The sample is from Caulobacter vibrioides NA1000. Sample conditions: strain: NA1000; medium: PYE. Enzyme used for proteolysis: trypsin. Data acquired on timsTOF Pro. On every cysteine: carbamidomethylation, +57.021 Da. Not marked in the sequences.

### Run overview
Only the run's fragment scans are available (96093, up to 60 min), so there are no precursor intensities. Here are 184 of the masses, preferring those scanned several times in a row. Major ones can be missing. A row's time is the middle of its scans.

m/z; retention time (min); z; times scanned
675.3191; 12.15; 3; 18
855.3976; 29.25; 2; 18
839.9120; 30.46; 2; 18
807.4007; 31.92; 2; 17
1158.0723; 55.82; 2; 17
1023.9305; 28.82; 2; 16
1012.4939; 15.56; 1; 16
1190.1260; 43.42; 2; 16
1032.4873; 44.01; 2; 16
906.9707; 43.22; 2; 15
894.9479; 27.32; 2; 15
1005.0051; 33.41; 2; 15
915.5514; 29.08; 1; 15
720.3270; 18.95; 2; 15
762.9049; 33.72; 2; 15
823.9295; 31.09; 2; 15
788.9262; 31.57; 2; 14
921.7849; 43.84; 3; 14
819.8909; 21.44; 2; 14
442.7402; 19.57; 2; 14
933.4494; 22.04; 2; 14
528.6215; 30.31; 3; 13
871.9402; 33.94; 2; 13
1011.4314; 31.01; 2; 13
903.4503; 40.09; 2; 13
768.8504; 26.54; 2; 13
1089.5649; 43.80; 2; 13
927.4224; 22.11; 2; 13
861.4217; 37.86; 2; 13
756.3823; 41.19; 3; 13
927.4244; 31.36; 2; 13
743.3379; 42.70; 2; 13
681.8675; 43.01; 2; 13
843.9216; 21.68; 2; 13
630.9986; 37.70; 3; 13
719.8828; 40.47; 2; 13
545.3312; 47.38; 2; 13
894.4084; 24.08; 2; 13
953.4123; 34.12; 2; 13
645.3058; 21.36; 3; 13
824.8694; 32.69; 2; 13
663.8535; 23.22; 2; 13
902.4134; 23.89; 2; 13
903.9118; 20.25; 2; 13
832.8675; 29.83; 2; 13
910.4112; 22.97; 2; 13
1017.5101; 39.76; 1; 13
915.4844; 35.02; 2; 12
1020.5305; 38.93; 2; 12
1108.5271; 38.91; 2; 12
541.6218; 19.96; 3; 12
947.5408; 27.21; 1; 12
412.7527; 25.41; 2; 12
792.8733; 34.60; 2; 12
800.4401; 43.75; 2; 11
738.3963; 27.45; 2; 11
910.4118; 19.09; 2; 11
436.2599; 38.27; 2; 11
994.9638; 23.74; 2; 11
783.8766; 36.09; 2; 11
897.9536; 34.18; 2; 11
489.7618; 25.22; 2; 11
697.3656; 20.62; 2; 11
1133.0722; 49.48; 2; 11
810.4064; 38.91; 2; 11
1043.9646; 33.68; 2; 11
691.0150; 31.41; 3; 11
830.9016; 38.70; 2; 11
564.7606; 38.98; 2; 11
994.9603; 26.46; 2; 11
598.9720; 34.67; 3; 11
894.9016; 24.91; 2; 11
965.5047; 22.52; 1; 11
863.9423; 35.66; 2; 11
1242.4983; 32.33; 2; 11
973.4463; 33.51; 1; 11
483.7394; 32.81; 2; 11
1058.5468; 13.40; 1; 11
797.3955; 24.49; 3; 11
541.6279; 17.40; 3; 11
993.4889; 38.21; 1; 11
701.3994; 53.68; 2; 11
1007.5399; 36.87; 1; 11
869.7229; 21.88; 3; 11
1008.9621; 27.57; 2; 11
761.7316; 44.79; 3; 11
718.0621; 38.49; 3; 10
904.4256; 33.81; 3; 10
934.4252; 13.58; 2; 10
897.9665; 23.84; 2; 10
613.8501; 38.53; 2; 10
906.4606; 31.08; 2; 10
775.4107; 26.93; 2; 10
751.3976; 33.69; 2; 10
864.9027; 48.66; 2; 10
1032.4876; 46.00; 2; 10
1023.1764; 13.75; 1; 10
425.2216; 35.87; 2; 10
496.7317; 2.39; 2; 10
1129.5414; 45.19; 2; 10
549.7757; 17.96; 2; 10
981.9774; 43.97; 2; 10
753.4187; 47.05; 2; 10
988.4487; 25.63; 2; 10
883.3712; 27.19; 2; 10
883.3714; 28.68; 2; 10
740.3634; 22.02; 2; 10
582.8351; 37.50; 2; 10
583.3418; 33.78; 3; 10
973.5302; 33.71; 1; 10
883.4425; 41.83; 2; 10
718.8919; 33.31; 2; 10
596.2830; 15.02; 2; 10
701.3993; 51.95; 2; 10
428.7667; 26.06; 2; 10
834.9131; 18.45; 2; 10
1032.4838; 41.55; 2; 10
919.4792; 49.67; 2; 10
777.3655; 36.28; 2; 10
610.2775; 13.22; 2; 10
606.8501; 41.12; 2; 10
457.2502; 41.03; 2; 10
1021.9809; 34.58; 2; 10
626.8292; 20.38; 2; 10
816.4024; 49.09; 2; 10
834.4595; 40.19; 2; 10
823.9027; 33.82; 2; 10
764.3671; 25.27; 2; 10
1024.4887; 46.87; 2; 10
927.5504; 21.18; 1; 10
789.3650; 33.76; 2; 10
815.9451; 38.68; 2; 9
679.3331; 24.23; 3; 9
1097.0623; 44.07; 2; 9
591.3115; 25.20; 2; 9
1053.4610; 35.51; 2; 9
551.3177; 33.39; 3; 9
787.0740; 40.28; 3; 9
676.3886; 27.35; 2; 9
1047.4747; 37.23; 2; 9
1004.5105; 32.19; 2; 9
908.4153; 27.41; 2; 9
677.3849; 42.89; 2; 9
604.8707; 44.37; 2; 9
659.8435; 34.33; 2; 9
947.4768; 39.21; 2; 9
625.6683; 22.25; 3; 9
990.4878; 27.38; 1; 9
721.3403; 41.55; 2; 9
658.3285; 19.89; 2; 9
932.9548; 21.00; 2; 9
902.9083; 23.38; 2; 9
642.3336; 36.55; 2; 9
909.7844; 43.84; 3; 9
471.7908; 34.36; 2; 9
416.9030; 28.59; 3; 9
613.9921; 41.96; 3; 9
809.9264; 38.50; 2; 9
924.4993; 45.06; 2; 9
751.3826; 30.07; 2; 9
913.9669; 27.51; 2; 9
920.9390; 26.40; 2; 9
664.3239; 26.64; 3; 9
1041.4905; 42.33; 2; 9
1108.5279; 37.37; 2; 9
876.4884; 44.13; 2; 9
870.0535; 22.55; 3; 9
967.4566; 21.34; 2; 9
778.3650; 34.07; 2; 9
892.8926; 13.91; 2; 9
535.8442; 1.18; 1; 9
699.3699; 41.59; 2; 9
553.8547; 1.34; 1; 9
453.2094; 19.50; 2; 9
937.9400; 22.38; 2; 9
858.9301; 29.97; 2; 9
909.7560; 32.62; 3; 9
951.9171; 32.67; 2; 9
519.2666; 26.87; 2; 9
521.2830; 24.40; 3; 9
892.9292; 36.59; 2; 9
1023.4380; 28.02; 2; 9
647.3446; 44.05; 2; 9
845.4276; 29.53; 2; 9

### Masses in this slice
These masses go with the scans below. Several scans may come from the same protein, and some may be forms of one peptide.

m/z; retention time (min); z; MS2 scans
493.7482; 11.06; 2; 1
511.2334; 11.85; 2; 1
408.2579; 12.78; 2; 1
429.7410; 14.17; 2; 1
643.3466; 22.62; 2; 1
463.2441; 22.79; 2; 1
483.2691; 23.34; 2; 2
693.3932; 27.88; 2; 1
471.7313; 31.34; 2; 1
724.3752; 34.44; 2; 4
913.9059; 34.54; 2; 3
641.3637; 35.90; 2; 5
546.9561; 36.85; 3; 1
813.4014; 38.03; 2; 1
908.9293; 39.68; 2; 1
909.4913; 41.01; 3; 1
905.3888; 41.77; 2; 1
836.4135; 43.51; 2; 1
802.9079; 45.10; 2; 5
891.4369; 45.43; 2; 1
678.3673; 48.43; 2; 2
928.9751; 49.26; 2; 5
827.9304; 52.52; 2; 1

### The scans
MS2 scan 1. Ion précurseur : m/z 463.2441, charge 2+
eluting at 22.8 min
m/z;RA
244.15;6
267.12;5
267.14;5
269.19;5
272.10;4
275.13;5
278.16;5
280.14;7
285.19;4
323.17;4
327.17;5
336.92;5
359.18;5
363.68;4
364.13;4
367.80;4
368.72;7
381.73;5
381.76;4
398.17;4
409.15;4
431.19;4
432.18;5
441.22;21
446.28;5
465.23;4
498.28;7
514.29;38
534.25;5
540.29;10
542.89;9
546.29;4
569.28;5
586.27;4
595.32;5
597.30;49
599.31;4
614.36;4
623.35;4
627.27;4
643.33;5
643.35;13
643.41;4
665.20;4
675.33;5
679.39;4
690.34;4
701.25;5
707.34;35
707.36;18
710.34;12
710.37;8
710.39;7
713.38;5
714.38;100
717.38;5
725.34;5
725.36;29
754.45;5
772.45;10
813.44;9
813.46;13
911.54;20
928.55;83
Best hit: SIQGVYMK
Confidence: 99%
Source protein: Methylmalonyl-CoA mutase (CCNA_02459, A0A0H3C9U4)
Peak assignments: 597.30 y(5), 725.36 y(6), 441.22 y(3), 540.29 y(4), 278.16 y(2)

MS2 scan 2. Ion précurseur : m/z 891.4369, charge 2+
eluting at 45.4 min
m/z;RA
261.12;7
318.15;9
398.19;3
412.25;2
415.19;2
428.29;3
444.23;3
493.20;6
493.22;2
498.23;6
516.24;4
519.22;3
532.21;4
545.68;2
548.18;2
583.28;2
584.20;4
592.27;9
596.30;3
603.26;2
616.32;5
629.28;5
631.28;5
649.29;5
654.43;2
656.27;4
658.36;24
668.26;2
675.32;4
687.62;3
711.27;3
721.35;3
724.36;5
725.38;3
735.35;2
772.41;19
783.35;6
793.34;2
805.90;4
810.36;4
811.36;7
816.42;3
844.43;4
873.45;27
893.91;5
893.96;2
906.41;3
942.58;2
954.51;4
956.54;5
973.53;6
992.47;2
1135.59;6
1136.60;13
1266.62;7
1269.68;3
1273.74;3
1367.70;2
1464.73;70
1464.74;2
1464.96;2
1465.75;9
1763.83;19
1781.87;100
Best hit: GPYPTMYVTNPWTVR
Confidence: 99%
Source protein: Methylmalonyl-CoA mutase (CCNA_02459, A0A0H3C9U4)
Peak assignments: 1781.87 parent, 1464.73 y(12), 873.45 y(7), 658.36 y(5), 772.41 y(6), 318.15 b(3), 592.27 int PTMYV, 1266.62 y(10), 498.23 b(5)-H2O, 1135.59 y(9), 724.36 y(12)-NH3++, 629.28 b(6)-H2O, 805.90 y(13)-NH3++, 516.24 b(5), 810.36 b(7), 954.51 y(8)-H2O, 1367.70 y(11), 992.47 b(9)-H2O, 415.19 b(4)

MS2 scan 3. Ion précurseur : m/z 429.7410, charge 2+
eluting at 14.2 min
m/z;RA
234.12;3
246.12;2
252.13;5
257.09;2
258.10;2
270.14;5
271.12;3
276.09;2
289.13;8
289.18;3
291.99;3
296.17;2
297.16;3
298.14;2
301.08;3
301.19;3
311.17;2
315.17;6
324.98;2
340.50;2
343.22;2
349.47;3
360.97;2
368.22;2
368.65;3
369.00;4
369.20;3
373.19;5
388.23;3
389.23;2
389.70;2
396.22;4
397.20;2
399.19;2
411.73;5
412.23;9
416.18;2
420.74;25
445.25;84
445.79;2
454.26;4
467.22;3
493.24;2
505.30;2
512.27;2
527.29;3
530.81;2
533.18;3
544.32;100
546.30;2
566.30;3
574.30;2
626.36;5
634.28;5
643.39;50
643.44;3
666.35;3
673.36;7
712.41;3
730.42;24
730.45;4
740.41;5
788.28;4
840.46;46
Best hit: QSVVGVNR
Confidence: 99%
Source protein: Methylmalonyl-CoA mutase (CCNA_02459, A0A0H3C9U4)
Peak assignments: 544.32 y(5), 445.25 y(4), 643.39 y(6), 420.74 parent-H2O++, 730.42 y(7), 315.17 b(3), 626.36 y(6)-NH3, 396.22 b(4)-H2O, 666.35 b(7)-H2O, 388.23 y(3), 712.41 y(7)-H2O, 527.29 y(5)-NH3, 297.16 b(3)-H2O, 298.14 b(3)-NH3

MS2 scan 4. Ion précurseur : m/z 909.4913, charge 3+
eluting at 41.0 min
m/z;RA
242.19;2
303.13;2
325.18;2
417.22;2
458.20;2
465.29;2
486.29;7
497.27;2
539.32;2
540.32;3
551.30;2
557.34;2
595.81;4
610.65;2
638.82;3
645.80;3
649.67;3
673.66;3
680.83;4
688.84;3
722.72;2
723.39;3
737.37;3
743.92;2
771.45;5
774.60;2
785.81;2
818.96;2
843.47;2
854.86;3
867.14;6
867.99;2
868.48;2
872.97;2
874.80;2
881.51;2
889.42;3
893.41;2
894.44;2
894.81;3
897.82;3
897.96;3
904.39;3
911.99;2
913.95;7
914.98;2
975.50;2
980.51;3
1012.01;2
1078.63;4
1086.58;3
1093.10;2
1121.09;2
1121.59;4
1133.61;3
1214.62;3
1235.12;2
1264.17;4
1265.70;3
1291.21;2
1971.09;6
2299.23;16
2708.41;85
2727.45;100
Best hit: QAVENDVHVVGASSLAAGHLTLAPELK
Confidence: 90%
Source protein: Methylmalonyl-CoA mutase (CCNA_02459, A0A0H3C9U4)
Peak assignments: 2299.23 y(23), 486.29 y(4), 1971.09 y(20), 771.45 y(7), 1121.59 b(23)++ isotope, 1264.17 y(25)++, 867.99 y(18)++, 242.19 y(2)-H2O, 1093.10 y(22)++, 893.41 b(8), 1121.09 b(23)++

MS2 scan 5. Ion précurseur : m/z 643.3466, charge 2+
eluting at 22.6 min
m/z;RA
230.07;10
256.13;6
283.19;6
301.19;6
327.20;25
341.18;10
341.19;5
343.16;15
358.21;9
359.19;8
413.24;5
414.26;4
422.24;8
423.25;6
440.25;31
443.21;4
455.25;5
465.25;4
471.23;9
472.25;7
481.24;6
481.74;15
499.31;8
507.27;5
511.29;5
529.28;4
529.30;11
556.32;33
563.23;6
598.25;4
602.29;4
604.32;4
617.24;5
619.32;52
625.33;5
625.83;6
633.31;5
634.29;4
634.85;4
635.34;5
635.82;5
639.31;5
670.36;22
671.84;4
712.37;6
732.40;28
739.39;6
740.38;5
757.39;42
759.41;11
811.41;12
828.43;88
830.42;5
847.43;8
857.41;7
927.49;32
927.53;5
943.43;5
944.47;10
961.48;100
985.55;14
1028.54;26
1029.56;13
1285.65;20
Best hit: GTVTVASNGPLNR
Confidence: 99%
Source protein: Type II secretion pathway protein D (pulD, A0A0H3C3Y1)
Peak assignments: 828.43 y(8), 757.39 y(7), 556.32 y(5), 927.49 y(9), 440.25 b(5)-H2O, 1028.54 y(10), 670.36 y(6), 811.41 y(8)-NH3, 529.30 b(6), 341.18 b(4)-H2O, 499.31 y(4), 359.19 b(4), 712.37 b(8)-H2O, 739.39 y(7)-H2O, 455.25 y(9)-H2O++, 511.29 b(6)-H2O, 740.38 y(7)-NH3

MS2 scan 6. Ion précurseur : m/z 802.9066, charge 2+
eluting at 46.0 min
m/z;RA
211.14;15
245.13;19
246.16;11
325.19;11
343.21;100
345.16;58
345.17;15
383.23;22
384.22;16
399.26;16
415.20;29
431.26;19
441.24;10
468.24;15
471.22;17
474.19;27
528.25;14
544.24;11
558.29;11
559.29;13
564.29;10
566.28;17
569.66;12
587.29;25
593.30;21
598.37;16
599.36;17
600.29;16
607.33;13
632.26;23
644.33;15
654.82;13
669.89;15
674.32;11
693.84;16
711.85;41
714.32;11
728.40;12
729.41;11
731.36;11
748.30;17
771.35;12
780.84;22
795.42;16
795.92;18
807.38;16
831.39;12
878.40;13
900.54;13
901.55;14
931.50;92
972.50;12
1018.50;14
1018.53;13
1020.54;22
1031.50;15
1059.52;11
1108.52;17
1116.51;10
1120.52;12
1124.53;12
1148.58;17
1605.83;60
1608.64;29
Best hit: ALCLESGFEALAPAR
Confidence: 99%
Source protein: Nucleoside 2-deoxyribosyltransferase (CCNA_02201, A0A0H3CBF8)
Peak assignments: 343.21 y(3), 931.50 y(9), 345.16 b(3), 587.29 b(5), 598.37 y(6), 878.40 b(8), 1018.53 y(10), 246.16 y(2), 674.32 b(6)

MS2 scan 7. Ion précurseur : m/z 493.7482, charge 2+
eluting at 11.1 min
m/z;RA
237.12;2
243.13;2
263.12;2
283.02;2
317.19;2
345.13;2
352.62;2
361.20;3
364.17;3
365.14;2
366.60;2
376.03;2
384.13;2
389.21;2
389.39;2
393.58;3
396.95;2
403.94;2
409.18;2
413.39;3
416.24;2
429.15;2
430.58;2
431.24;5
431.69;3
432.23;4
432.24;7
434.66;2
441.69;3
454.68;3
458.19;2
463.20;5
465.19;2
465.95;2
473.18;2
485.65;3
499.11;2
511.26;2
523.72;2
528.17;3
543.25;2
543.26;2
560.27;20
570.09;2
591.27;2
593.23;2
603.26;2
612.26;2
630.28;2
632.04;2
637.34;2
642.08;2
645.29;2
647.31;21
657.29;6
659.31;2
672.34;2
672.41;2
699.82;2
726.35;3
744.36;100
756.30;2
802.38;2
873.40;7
Best hit: IEPSENAAR
Confidence: 99%
Source protein: Type II secretion pathway protein D (pulD, A0A0H3C3Y1)
Peak assignments: 744.36 y(7), 647.31 y(6), 560.27 y(5), 873.40 y(8), 431.24 y(4), 726.35 y(7)-H2O, 364.17 y(7)-NH3++, 317.19 y(3), 630.28 y(6)-NH3, 543.25 y(5)-NH3

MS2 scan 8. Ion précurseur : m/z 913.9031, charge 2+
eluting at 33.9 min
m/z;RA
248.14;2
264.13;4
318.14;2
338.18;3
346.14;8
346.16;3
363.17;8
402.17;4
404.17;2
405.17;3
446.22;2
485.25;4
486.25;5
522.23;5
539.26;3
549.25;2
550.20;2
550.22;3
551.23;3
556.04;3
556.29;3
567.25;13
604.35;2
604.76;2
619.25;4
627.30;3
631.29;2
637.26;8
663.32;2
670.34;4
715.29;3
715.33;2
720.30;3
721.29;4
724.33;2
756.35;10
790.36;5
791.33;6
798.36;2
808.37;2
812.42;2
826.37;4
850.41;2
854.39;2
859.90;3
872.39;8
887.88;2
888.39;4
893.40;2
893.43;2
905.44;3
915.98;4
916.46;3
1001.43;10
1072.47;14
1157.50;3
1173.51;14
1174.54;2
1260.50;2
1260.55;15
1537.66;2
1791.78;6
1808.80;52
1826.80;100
Best hit: QYAGFSTAEDSNAFYR
Confidence: 99%
Source protein: Methylmalonyl-CoA mutase (CCNA_02459, A0A0H3C9U4)
Peak assignments: 1826.80 parent, 1260.55 y(11), 1173.51 y(10), 1072.47 y(9), 567.25 b(5), 1001.43 y(8), 637.26 b(6)-NH3, 363.17 b(3), 346.14 b(3)-NH3, 872.39 y(7), 264.13 a(2), 826.37 b(8), 485.25 y(3), 402.17 b(4)-H2O, 670.34 y(5), 556.29 y(4), 338.18 y(2), 550.22 b(5)-NH3, 539.26 y(4)-NH3, 854.39 y(7)-H2O, 808.37 b(8)-H2O, 549.25 b(5)-H2O

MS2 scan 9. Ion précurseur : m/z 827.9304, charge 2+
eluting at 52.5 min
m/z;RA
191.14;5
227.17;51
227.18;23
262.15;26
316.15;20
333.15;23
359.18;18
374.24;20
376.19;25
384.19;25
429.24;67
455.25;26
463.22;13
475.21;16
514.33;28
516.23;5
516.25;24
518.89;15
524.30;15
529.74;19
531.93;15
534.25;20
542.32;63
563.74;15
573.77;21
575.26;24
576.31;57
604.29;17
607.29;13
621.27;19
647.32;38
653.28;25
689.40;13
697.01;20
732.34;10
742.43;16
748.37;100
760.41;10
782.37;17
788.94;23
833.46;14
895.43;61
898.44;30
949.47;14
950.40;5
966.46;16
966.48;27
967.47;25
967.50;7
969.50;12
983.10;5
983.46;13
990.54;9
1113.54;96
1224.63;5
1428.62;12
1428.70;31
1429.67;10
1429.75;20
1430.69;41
Best hit: IISDIFAFTSANMPK
Confidence: 99%
Source protein: Methylmalonyl-CoA mutase (CCNA_02459, A0A0H3C9U4)
Peak assignments: 748.37 y(7), 1113.54 y(10), 429.24 b(4), 542.32 b(5), 895.43 y(8), 647.32 y(6), 1428.70 y(13), 514.33 a(5), 966.48 y(9), 376.19 int DIF, 227.18 b(2), 316.15 int ISD, 524.30 b(5)-H2O, 463.22 int SDIF, 990.54 b(9)-H2O

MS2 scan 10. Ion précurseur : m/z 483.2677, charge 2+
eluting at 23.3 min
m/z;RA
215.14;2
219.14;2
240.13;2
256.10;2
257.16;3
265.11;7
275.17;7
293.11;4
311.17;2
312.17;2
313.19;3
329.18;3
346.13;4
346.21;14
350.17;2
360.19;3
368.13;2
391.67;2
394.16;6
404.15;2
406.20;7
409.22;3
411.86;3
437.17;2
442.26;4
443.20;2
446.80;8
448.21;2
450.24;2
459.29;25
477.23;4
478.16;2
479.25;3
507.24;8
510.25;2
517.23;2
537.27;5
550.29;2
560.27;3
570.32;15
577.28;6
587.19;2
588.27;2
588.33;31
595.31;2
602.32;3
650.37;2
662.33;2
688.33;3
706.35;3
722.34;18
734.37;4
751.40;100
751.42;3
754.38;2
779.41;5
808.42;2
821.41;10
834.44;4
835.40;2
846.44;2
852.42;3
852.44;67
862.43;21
Best hit: LTYELAQK
Confidence: 99%
Source protein: Methylmalonyl-CoA mutase (CCNA_02459, A0A0H3C9U4)
Peak assignments: 751.40 y(6), 852.44 y(7), 588.33 y(5), 459.29 y(4), 570.32 y(5)-H2O, 346.21 y(3), 507.24 b(4), 275.17 y(2), 406.20 int YEL, 394.16 int TYE, 734.37 y(6)-NH3, 477.23 int YELA, 293.11 int YE, 442.26 y(4)-NH3, 834.44 y(7)-H2O, 360.19 b(3)-H2O, 257.16 y(2)-H2O, 602.32 b(5)-H2O, 313.19 int LAQ, 329.18 y(3)-NH3, 479.25 a(4), 215.14 b(2)

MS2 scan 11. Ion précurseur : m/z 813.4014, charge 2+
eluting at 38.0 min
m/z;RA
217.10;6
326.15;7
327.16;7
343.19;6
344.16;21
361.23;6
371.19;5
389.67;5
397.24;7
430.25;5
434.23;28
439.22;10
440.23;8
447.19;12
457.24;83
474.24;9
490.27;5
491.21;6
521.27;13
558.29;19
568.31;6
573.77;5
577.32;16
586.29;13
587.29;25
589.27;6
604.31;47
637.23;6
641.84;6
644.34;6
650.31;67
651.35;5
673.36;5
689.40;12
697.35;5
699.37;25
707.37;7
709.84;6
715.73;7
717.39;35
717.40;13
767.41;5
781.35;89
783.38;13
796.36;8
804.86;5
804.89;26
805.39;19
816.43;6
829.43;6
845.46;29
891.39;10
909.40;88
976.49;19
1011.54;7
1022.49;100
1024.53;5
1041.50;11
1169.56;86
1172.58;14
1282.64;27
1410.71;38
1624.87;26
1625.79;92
Best hit: NTQLFLQMESGTTR
Confidence: 99%
Source protein: Methylmalonyl-CoA mutase (CCNA_02459, A0A0H3C9U4)
Peak assignments: 1022.49 y(9), 1625.79 parent, 781.35 y(7), 909.40 y(8), 1169.56 y(10), 457.24 b(4), 650.31 y(6), 604.31 b(5), 1410.71 y(12), 845.46 b(7), 434.23 y(4), 1282.64 y(11), 804.89 parent-NH3++, 587.29 b(5)-NH3, 344.16 b(3), 976.49 b(8), 521.27 y(5), 717.40 b(6), 689.40 a(6), 891.39 y(8)-H2O, 439.22 b(4)-H2O, 326.15 b(3)-H2O, 490.27 int TQLF

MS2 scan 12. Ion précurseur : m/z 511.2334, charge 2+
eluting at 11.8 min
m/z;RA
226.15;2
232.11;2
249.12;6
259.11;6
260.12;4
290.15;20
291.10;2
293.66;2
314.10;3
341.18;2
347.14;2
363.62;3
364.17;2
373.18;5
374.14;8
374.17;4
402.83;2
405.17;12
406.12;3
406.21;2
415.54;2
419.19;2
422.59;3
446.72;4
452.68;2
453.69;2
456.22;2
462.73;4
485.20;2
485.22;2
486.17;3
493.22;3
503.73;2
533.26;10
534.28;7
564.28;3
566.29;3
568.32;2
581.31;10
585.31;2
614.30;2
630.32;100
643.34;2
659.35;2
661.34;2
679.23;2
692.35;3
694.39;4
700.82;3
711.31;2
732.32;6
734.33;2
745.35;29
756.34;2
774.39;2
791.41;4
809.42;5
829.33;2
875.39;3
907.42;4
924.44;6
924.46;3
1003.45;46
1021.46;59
Best hit: EFDPKDDR
Confidence: 99%
Source protein: Methylmalonyl-CoA mutase (CCNA_02459, A0A0H3C9U4)
Peak assignments: 630.32 y(5), 1021.46 parent, 745.35 y(6), 290.15 y(2), 405.17 y(3), 533.26 y(4), 374.14 b(3)-H2O, 732.32 b(6), 249.12 a(2), 259.11 b(2)-H2O, 373.18 y(6)++, 446.72 y(7)++, 875.39 y(7)-NH3, 364.17 y(6)-H2O++, 829.33 b(7)-H2O, 226.15 int PK

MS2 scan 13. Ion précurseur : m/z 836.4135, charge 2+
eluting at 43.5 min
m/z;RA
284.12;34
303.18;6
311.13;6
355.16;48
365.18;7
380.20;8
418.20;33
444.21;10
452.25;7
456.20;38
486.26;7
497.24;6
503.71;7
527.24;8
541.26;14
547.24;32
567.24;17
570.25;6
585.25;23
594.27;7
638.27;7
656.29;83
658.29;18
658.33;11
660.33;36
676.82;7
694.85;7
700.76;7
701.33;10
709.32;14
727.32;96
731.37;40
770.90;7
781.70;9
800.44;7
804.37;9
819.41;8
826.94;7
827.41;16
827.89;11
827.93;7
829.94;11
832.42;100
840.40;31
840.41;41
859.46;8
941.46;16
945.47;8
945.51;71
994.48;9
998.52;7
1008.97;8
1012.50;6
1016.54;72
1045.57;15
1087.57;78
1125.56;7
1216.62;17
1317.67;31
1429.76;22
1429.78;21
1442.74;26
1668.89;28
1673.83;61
Best hit: DPAATEAALTALEDGAR
Confidence: 99%
Source protein: Methylmalonyl-CoA mutase (CCNA_02459, A0A0H3C9U4)
Peak assignments: 832.42 y(8), 727.32 b(8), 656.29 b(7), 1087.57 y(11), 1016.54 y(10), 945.51 y(9), 355.16 b(4), 840.41 b(9), 731.37 y(7), 456.20 b(5), 660.33 y(6), 284.12 b(3), 418.20 y(4), 547.24 y(5), 1317.67 y(13), 1442.74 y(15)-NH3, 585.25 b(6), 567.24 b(6)-H2O, 1216.62 y(12), 941.46 b(10), 827.41 parent-H2O++, 709.32 b(8)-H2O, 541.26 int PAATEA, 827.89 parent-NH3++, 994.48 b(11)-H2O, 998.52 y(10)-H2O, 638.27 b(7)-H2O, 694.85 y(14)++, 1125.56 b(12), 303.18 y(3), 1012.50 b(11)

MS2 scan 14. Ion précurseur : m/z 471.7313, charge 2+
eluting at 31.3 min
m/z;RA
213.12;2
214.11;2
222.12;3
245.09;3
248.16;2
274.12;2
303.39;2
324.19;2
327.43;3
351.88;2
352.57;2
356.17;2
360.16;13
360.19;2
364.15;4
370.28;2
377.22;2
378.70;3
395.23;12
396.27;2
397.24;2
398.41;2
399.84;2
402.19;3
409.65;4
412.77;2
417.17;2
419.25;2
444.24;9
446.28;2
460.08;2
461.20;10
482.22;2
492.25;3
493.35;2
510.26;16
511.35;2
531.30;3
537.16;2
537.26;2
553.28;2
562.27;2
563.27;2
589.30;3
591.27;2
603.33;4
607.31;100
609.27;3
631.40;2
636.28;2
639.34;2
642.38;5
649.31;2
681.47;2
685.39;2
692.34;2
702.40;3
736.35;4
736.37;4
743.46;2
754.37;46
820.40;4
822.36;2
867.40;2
Best hit: STFPDFTK
Confidence: 99%
Source protein: Methylmalonyl-CoA mutase (CCNA_02459, A0A0H3C9U4)
Peak assignments: 607.31 y(5), 754.37 y(6), 510.26 y(4), 360.16 int FPD, 395.23 y(3), 461.20 int TFPD, 364.15 int DFT, 736.37 y(6)-H2O, 589.30 y(5)-H2O, 492.25 y(4)-H2O, 377.22 y(3)-H2O, 248.16 y(2)

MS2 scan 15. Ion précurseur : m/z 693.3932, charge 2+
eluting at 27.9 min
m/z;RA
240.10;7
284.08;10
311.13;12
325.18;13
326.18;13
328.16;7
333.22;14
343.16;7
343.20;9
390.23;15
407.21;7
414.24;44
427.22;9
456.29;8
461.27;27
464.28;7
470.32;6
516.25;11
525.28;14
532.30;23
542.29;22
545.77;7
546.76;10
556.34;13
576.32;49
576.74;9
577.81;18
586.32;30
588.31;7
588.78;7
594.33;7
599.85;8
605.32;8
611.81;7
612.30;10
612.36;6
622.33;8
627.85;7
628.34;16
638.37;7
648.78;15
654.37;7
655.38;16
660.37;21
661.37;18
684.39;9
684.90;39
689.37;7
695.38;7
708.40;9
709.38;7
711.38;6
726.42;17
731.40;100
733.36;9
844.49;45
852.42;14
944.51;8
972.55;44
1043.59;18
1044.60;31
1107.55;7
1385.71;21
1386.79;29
Best hit: LTQAQLAQAAGVSK
Confidence: 99%
Source protein: HTH cro/C1-type domain-containing protein (CCNA_02859, A0A0H3CAW1)
Peak assignments: 731.40 y(8), 844.49 y(9), 972.55 y(10), 414.24 b(4), 586.32 y(12)++, 461.27 y(5), 532.30 y(6), 542.29 b(5), 660.37 y(7), 577.81 y(12)-NH3++, 1043.59 y(11), 726.42 b(7), 655.38 b(6), 628.34 y(13)-NH3++, 390.23 y(4), 333.22 y(3), 325.18 b(3)-H2O, 343.20 b(3), 708.40 b(7)-H2O, 684.39 parent-H2O++, 709.38 b(7)-NH3

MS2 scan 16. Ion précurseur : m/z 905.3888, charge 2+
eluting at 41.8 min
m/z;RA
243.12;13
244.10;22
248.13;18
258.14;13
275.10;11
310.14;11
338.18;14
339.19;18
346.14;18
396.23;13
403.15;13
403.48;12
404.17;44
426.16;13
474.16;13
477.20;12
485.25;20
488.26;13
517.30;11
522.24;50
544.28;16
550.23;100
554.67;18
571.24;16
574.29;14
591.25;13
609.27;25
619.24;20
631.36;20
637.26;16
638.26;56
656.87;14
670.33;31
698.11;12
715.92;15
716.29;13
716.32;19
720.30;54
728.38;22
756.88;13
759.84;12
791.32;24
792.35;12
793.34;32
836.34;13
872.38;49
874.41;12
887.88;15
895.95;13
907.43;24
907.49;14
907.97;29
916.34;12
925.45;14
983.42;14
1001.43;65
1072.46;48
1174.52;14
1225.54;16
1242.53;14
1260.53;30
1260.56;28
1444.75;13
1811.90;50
Compared with scan 8, the neutral mass is about 17.03 Da lighter. The peaks in common include that scan's y(2), y(3), y(5), y(7), y(8), y(9) and y(11). Shifted by that mass: scan 8's b(3) to 346.14, b(5) to 550.23.
Best hit: (-17.03)-QYAGFSTAEDSNAFYR
Confidence: 99%
Source protein: Methylmalonyl-CoA mutase (CCNA_02459, A0A0H3C9U4)
Peak assignments: 550.23 b(5), 1001.43 y(8), 720.30 b(7)-H2O, 872.38 y(7), 1072.46 y(9), 670.33 y(5), 1260.56 y(11), 609.27 a(6), 485.25 y(3), 619.24 b(6)-H2O, 346.14 b(3), 637.26 b(6), 983.42 y(8)-H2O, 338.18 y(2), 1242.53 y(11)-H2O, 759.84 y(14)-NH3++, 275.10 b(2)

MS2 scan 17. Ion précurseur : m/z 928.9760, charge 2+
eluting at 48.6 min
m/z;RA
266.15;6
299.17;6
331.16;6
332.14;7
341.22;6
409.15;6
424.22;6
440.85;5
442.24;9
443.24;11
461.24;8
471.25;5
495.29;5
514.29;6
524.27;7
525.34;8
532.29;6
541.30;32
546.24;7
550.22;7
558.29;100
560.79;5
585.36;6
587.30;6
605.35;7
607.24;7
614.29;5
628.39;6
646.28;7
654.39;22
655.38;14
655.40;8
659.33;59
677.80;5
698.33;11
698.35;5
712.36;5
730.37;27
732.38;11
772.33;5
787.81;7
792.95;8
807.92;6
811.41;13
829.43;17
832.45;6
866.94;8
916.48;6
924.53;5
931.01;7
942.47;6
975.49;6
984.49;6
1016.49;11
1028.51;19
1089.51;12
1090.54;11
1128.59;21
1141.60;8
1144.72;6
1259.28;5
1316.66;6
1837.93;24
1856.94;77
Best hit: EIAQVLNDMLATPGAEGK
Confidence: 90%
Source protein: Type II secretion pathway protein D (pulD, A0A0H3C3Y1)
Peak assignments: 558.29 y(6), 1856.94 parent, 659.33 y(7), 541.30 b(5), 730.37 y(8), 654.39 b(6), 1089.51 y(11), 461.24 y(5), 524.27 b(5)-NH3, 1316.66 y(13), 299.17 int AQV, 807.92 y(16)++, 424.22 b(4)-H2O, 341.22 int QVL, 712.36 y(8)-H2O

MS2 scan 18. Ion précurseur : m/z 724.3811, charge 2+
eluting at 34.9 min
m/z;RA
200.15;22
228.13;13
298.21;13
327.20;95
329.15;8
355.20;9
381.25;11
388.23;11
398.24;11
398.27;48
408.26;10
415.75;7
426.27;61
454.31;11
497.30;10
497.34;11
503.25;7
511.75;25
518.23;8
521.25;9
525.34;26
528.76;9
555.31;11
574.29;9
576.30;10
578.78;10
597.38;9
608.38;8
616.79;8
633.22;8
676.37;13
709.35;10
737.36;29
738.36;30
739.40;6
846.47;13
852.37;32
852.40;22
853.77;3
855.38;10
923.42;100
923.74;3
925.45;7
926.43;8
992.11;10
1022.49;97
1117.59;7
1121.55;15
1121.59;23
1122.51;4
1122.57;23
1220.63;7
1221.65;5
Best hit: GAVVVVADYADNVR
Confidence: 99%
Source protein: Type II secretion pathway protein D (pulD, A0A0H3C3Y1)
Peak assignments: 923.42 y(8), 1022.49 y(9), 327.20 b(4), 426.27 b(5), 398.27 a(5), 852.37 y(7), 737.36 y(6), 525.34 b(6), 511.75 y(9)++, 1121.55 y(10), 228.13 b(3), 298.21 int VVV, 388.23 y(3), 497.34 a(6), 408.26 b(5)-H2O, 574.29 y(5), 503.25 y(4), 1220.63 y(11)

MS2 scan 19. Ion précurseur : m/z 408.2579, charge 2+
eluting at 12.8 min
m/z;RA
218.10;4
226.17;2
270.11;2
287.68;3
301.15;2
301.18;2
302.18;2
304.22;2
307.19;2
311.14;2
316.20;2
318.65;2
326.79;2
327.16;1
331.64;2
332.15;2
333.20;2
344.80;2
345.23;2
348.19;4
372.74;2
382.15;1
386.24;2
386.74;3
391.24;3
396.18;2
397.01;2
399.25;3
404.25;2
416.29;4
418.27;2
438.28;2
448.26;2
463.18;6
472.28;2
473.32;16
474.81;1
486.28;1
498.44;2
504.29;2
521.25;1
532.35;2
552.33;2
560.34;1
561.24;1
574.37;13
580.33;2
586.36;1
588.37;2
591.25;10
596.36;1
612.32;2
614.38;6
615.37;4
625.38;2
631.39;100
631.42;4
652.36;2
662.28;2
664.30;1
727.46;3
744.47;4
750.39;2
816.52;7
Best hit: ALGTGLKR
Confidence: 99%
Source protein: Holo-[acyl-carrier-protein] synthase (acpS, B8H624)
Peak assignments: 631.39 y(6), 473.32 y(4), 574.37 y(5), 744.47 y(7), 416.29 y(3), 399.25 parent-H2O++, 372.74 y(7)++, 307.19 y(6)-H2O++, 316.20 y(6)++

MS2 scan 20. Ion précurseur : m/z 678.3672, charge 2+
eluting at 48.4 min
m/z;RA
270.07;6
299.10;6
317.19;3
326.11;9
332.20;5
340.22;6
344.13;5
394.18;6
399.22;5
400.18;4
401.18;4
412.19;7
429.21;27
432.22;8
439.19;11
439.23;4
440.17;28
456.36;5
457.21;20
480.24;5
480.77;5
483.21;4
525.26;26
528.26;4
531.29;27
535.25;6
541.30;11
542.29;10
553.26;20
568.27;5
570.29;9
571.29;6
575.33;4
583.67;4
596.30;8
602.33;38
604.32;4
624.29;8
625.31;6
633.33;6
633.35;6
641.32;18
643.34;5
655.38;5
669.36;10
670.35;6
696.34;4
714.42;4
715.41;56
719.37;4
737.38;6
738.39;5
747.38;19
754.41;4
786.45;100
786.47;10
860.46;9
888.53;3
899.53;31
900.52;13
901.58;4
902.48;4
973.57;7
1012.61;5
Best hit: GDGNLLALAVDAAR
Confidence: 99%
Source protein: Methylmalonyl-CoA mutase (CCNA_02459, A0A0H3C9U4)
Peak assignments: 786.45 y(8), 715.41 y(7), 602.33 y(6), 899.53 y(9), 440.17 b(5)-NH3, 531.29 y(5), 457.21 b(5), 553.26 b(6)-NH3, 641.32 b(7), 439.19 b(5)-H2O, 669.36 parent-H2O++, 570.29 b(6), 326.11 b(4)-H2O, 432.22 y(4), 624.29 b(7)-NH3, 737.38 b(8)-NH3, 1012.61 y(10), 344.13 b(4), 399.22 int LAVD, 754.41 b(8), 400.18 int DGNL, 317.19 y(3)

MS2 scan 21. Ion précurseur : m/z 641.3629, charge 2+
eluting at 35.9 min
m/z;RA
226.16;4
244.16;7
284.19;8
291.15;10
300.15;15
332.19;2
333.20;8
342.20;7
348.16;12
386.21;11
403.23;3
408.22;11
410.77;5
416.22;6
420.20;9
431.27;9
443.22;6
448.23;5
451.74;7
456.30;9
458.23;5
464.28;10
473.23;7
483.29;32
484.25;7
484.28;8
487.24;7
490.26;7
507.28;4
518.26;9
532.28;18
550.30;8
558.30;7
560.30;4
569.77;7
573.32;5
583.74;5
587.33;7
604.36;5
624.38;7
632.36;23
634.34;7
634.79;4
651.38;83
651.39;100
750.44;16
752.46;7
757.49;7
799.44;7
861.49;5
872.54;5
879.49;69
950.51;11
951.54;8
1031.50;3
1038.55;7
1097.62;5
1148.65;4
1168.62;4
Best hit: IAFAEVPAPAAPK
Confidence: 99%
Source protein: Methylmalonyl-CoA mutase (CCNA_02459, A0A0H3C9U4)
Peak assignments: 651.39 y(7), 879.49 y(9), 483.29 y(5), 632.36 parent-H2O++, 532.28 b(5), 750.44 y(8), 300.15 int AEV, 1038.55 b(11), 799.44 b(8), 244.16 y(2), 861.49 y(9)-H2O, 1097.62 y(11), 1168.62 y(12), 403.23 b(4)

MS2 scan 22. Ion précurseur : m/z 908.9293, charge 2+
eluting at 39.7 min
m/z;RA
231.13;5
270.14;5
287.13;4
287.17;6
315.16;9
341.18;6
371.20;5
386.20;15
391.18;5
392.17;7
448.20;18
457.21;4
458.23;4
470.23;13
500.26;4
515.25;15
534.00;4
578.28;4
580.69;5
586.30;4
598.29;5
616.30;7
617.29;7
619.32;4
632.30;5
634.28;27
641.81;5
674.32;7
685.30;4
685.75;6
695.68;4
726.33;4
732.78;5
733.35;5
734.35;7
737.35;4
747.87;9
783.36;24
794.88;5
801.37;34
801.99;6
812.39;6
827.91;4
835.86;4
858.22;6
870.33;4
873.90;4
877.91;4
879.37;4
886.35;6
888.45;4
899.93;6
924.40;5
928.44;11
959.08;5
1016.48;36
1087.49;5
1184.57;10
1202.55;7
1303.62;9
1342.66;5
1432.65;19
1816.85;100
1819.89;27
Best hit: ASGVAETGGAPWVWGDEK
Confidence: 99%
Source protein: HTH cro/C1-type domain-containing protein (CCNA_02859, A0A0H3CAW1)
Peak assignments: 1816.85 parent, 1016.48 y(8), 801.37 b(10), 634.28 y(5), 783.36 b(10)-H2O, 448.20 y(4), 515.25 b(6), 386.20 b(5), 315.16 b(4), 616.30 b(7), 899.93 parent-H2O++, 287.17 a(4), 391.18 y(3), 733.35 y(6)

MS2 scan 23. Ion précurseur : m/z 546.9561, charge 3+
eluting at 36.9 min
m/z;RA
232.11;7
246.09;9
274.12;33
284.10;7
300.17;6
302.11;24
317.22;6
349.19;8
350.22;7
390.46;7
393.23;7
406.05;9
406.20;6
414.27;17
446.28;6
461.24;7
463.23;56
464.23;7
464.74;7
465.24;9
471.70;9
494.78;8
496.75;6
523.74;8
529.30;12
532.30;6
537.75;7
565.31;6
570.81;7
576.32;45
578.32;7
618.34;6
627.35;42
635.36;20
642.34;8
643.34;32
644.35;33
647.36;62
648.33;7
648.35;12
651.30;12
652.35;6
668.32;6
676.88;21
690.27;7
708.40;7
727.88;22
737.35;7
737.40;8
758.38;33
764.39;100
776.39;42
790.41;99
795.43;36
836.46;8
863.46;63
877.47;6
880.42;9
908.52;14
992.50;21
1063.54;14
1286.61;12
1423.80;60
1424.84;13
Best hit: ALAHIEEVEALGGMAK
Confidence: 99%
Source protein: Methylmalonyl-CoA mutase (CCNA_02459, A0A0H3C9U4)
Peak assignments: 764.39 b(7), 863.46 b(8), 647.36 y(7), 463.23 y(5), 576.32 y(6), 776.39 y(8), 758.38 y(8)-H2O, 992.50 b(9), 635.36 b(6), 1063.54 b(10), 349.19 y(3), 393.23 b(4), 496.75 b(9)++, 406.20 y(4)
Likely co-fragmented peptide: DWFNDPVAK [z=2] - 302.11 b(2), 414.27 y(4), 529.30 y(5), 643.34 y(6), 790.41 y(7)

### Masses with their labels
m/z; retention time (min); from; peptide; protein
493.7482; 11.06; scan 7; IEPSENAAR; pulD
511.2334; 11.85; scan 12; EFDPKDDR; Methylmalonyl-CoA mutase (A0A0H3C9U4)
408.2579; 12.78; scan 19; ALGTGLKR; acpS
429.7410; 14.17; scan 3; QSVVGVNR; Methylmalonyl-CoA mutase (A0A0H3C9U4)
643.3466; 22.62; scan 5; GTVTVASNGPLNR; pulD
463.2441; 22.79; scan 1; SIQGVYMK; Methylmalonyl-CoA mutase (A0A0H3C9U4)
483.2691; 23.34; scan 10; LTYELAQK; Methylmalonyl-CoA mutase (A0A0H3C9U4)
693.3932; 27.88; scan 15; LTQAQLAQAAGVSK; HTH cro/C1-type domain-containing protein (A0A0H3CAW1)
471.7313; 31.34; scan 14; STFPDFTK; Methylmalonyl-CoA mutase (A0A0H3C9U4)
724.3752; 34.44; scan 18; GAVVVVADYADNVR; pulD
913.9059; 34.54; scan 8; QYAGFSTAEDSNAFYR; Methylmalonyl-CoA mutase (A0A0H3C9U4)
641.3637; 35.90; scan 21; IAFAEVPAPAAPK; Methylmalonyl-CoA mutase (A0A0H3C9U4)
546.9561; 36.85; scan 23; ALAHIEEVEALGGMAK; Methylmalonyl-CoA mutase (A0A0H3C9U4)
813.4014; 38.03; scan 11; NTQLFLQMESGTTR; Methylmalonyl-CoA mutase (A0A0H3C9U4)
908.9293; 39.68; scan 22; ASGVAETGGAPWVWGDEK; HTH cro/C1-type domain-containing protein (A0A0H3CAW1)
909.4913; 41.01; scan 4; QAVENDVHVVGASSLAAGHLTLAPELK; Methylmalonyl-CoA mutase (A0A0H3C9U4)
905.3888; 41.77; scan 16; (-17.03)-QYAGFSTAEDSNAFYR; Methylmalonyl-CoA mutase (A0A0H3C9U4)
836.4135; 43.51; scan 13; DPAATEAALTALEDGAR; Methylmalonyl-CoA mutase (A0A0H3C9U4)
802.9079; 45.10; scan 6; ALCLESGFEALAPAR; Nucleoside 2-deoxyribosyltransferase (A0A0H3CBF8)
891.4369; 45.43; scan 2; GPYPTMYVTNPWTVR; Methylmalonyl-CoA mutase (A0A0H3C9U4)
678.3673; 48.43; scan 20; GDGNLLALAVDAAR; Methylmalonyl-CoA mutase (A0A0H3C9U4)
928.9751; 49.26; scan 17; EIAQVLNDMLATPGAEGK; pulD
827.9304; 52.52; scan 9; IISDIFAFTSANMPK; Methylmalonyl-CoA mutase (A0A0H3C9U4)

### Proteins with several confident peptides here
- Scans 1, 2, 3, 4, 8, 9, 10, 11, 12, 13, 14, 16, 20, 21 and 23: 14 peptides of Methylmalonyl-CoA mutase (CCNA_02459, A0A0H3C9U4). These scans cover residues 2-22, 61-91, 208-222, 303-310, 374-387, 401-424, 451-458, 493-523, 548-555 and 626-652 of its 714 residues.
- Scans 5, 7, 17 and 18: 4 peptides of Type II secretion pathway protein D (pulD, A0A0H3C3Y1). These scans cover residues 67-79, 107-115, 159-172 and 200-217 of its 687 residues.
- Scans 15 and 22: 2 peptides of HTH cro/C1-type domain-containing protein (CCNA_02859, A0A0H3CAW1). These scans cover residues 29-42 and 102-119 of its 119 residues.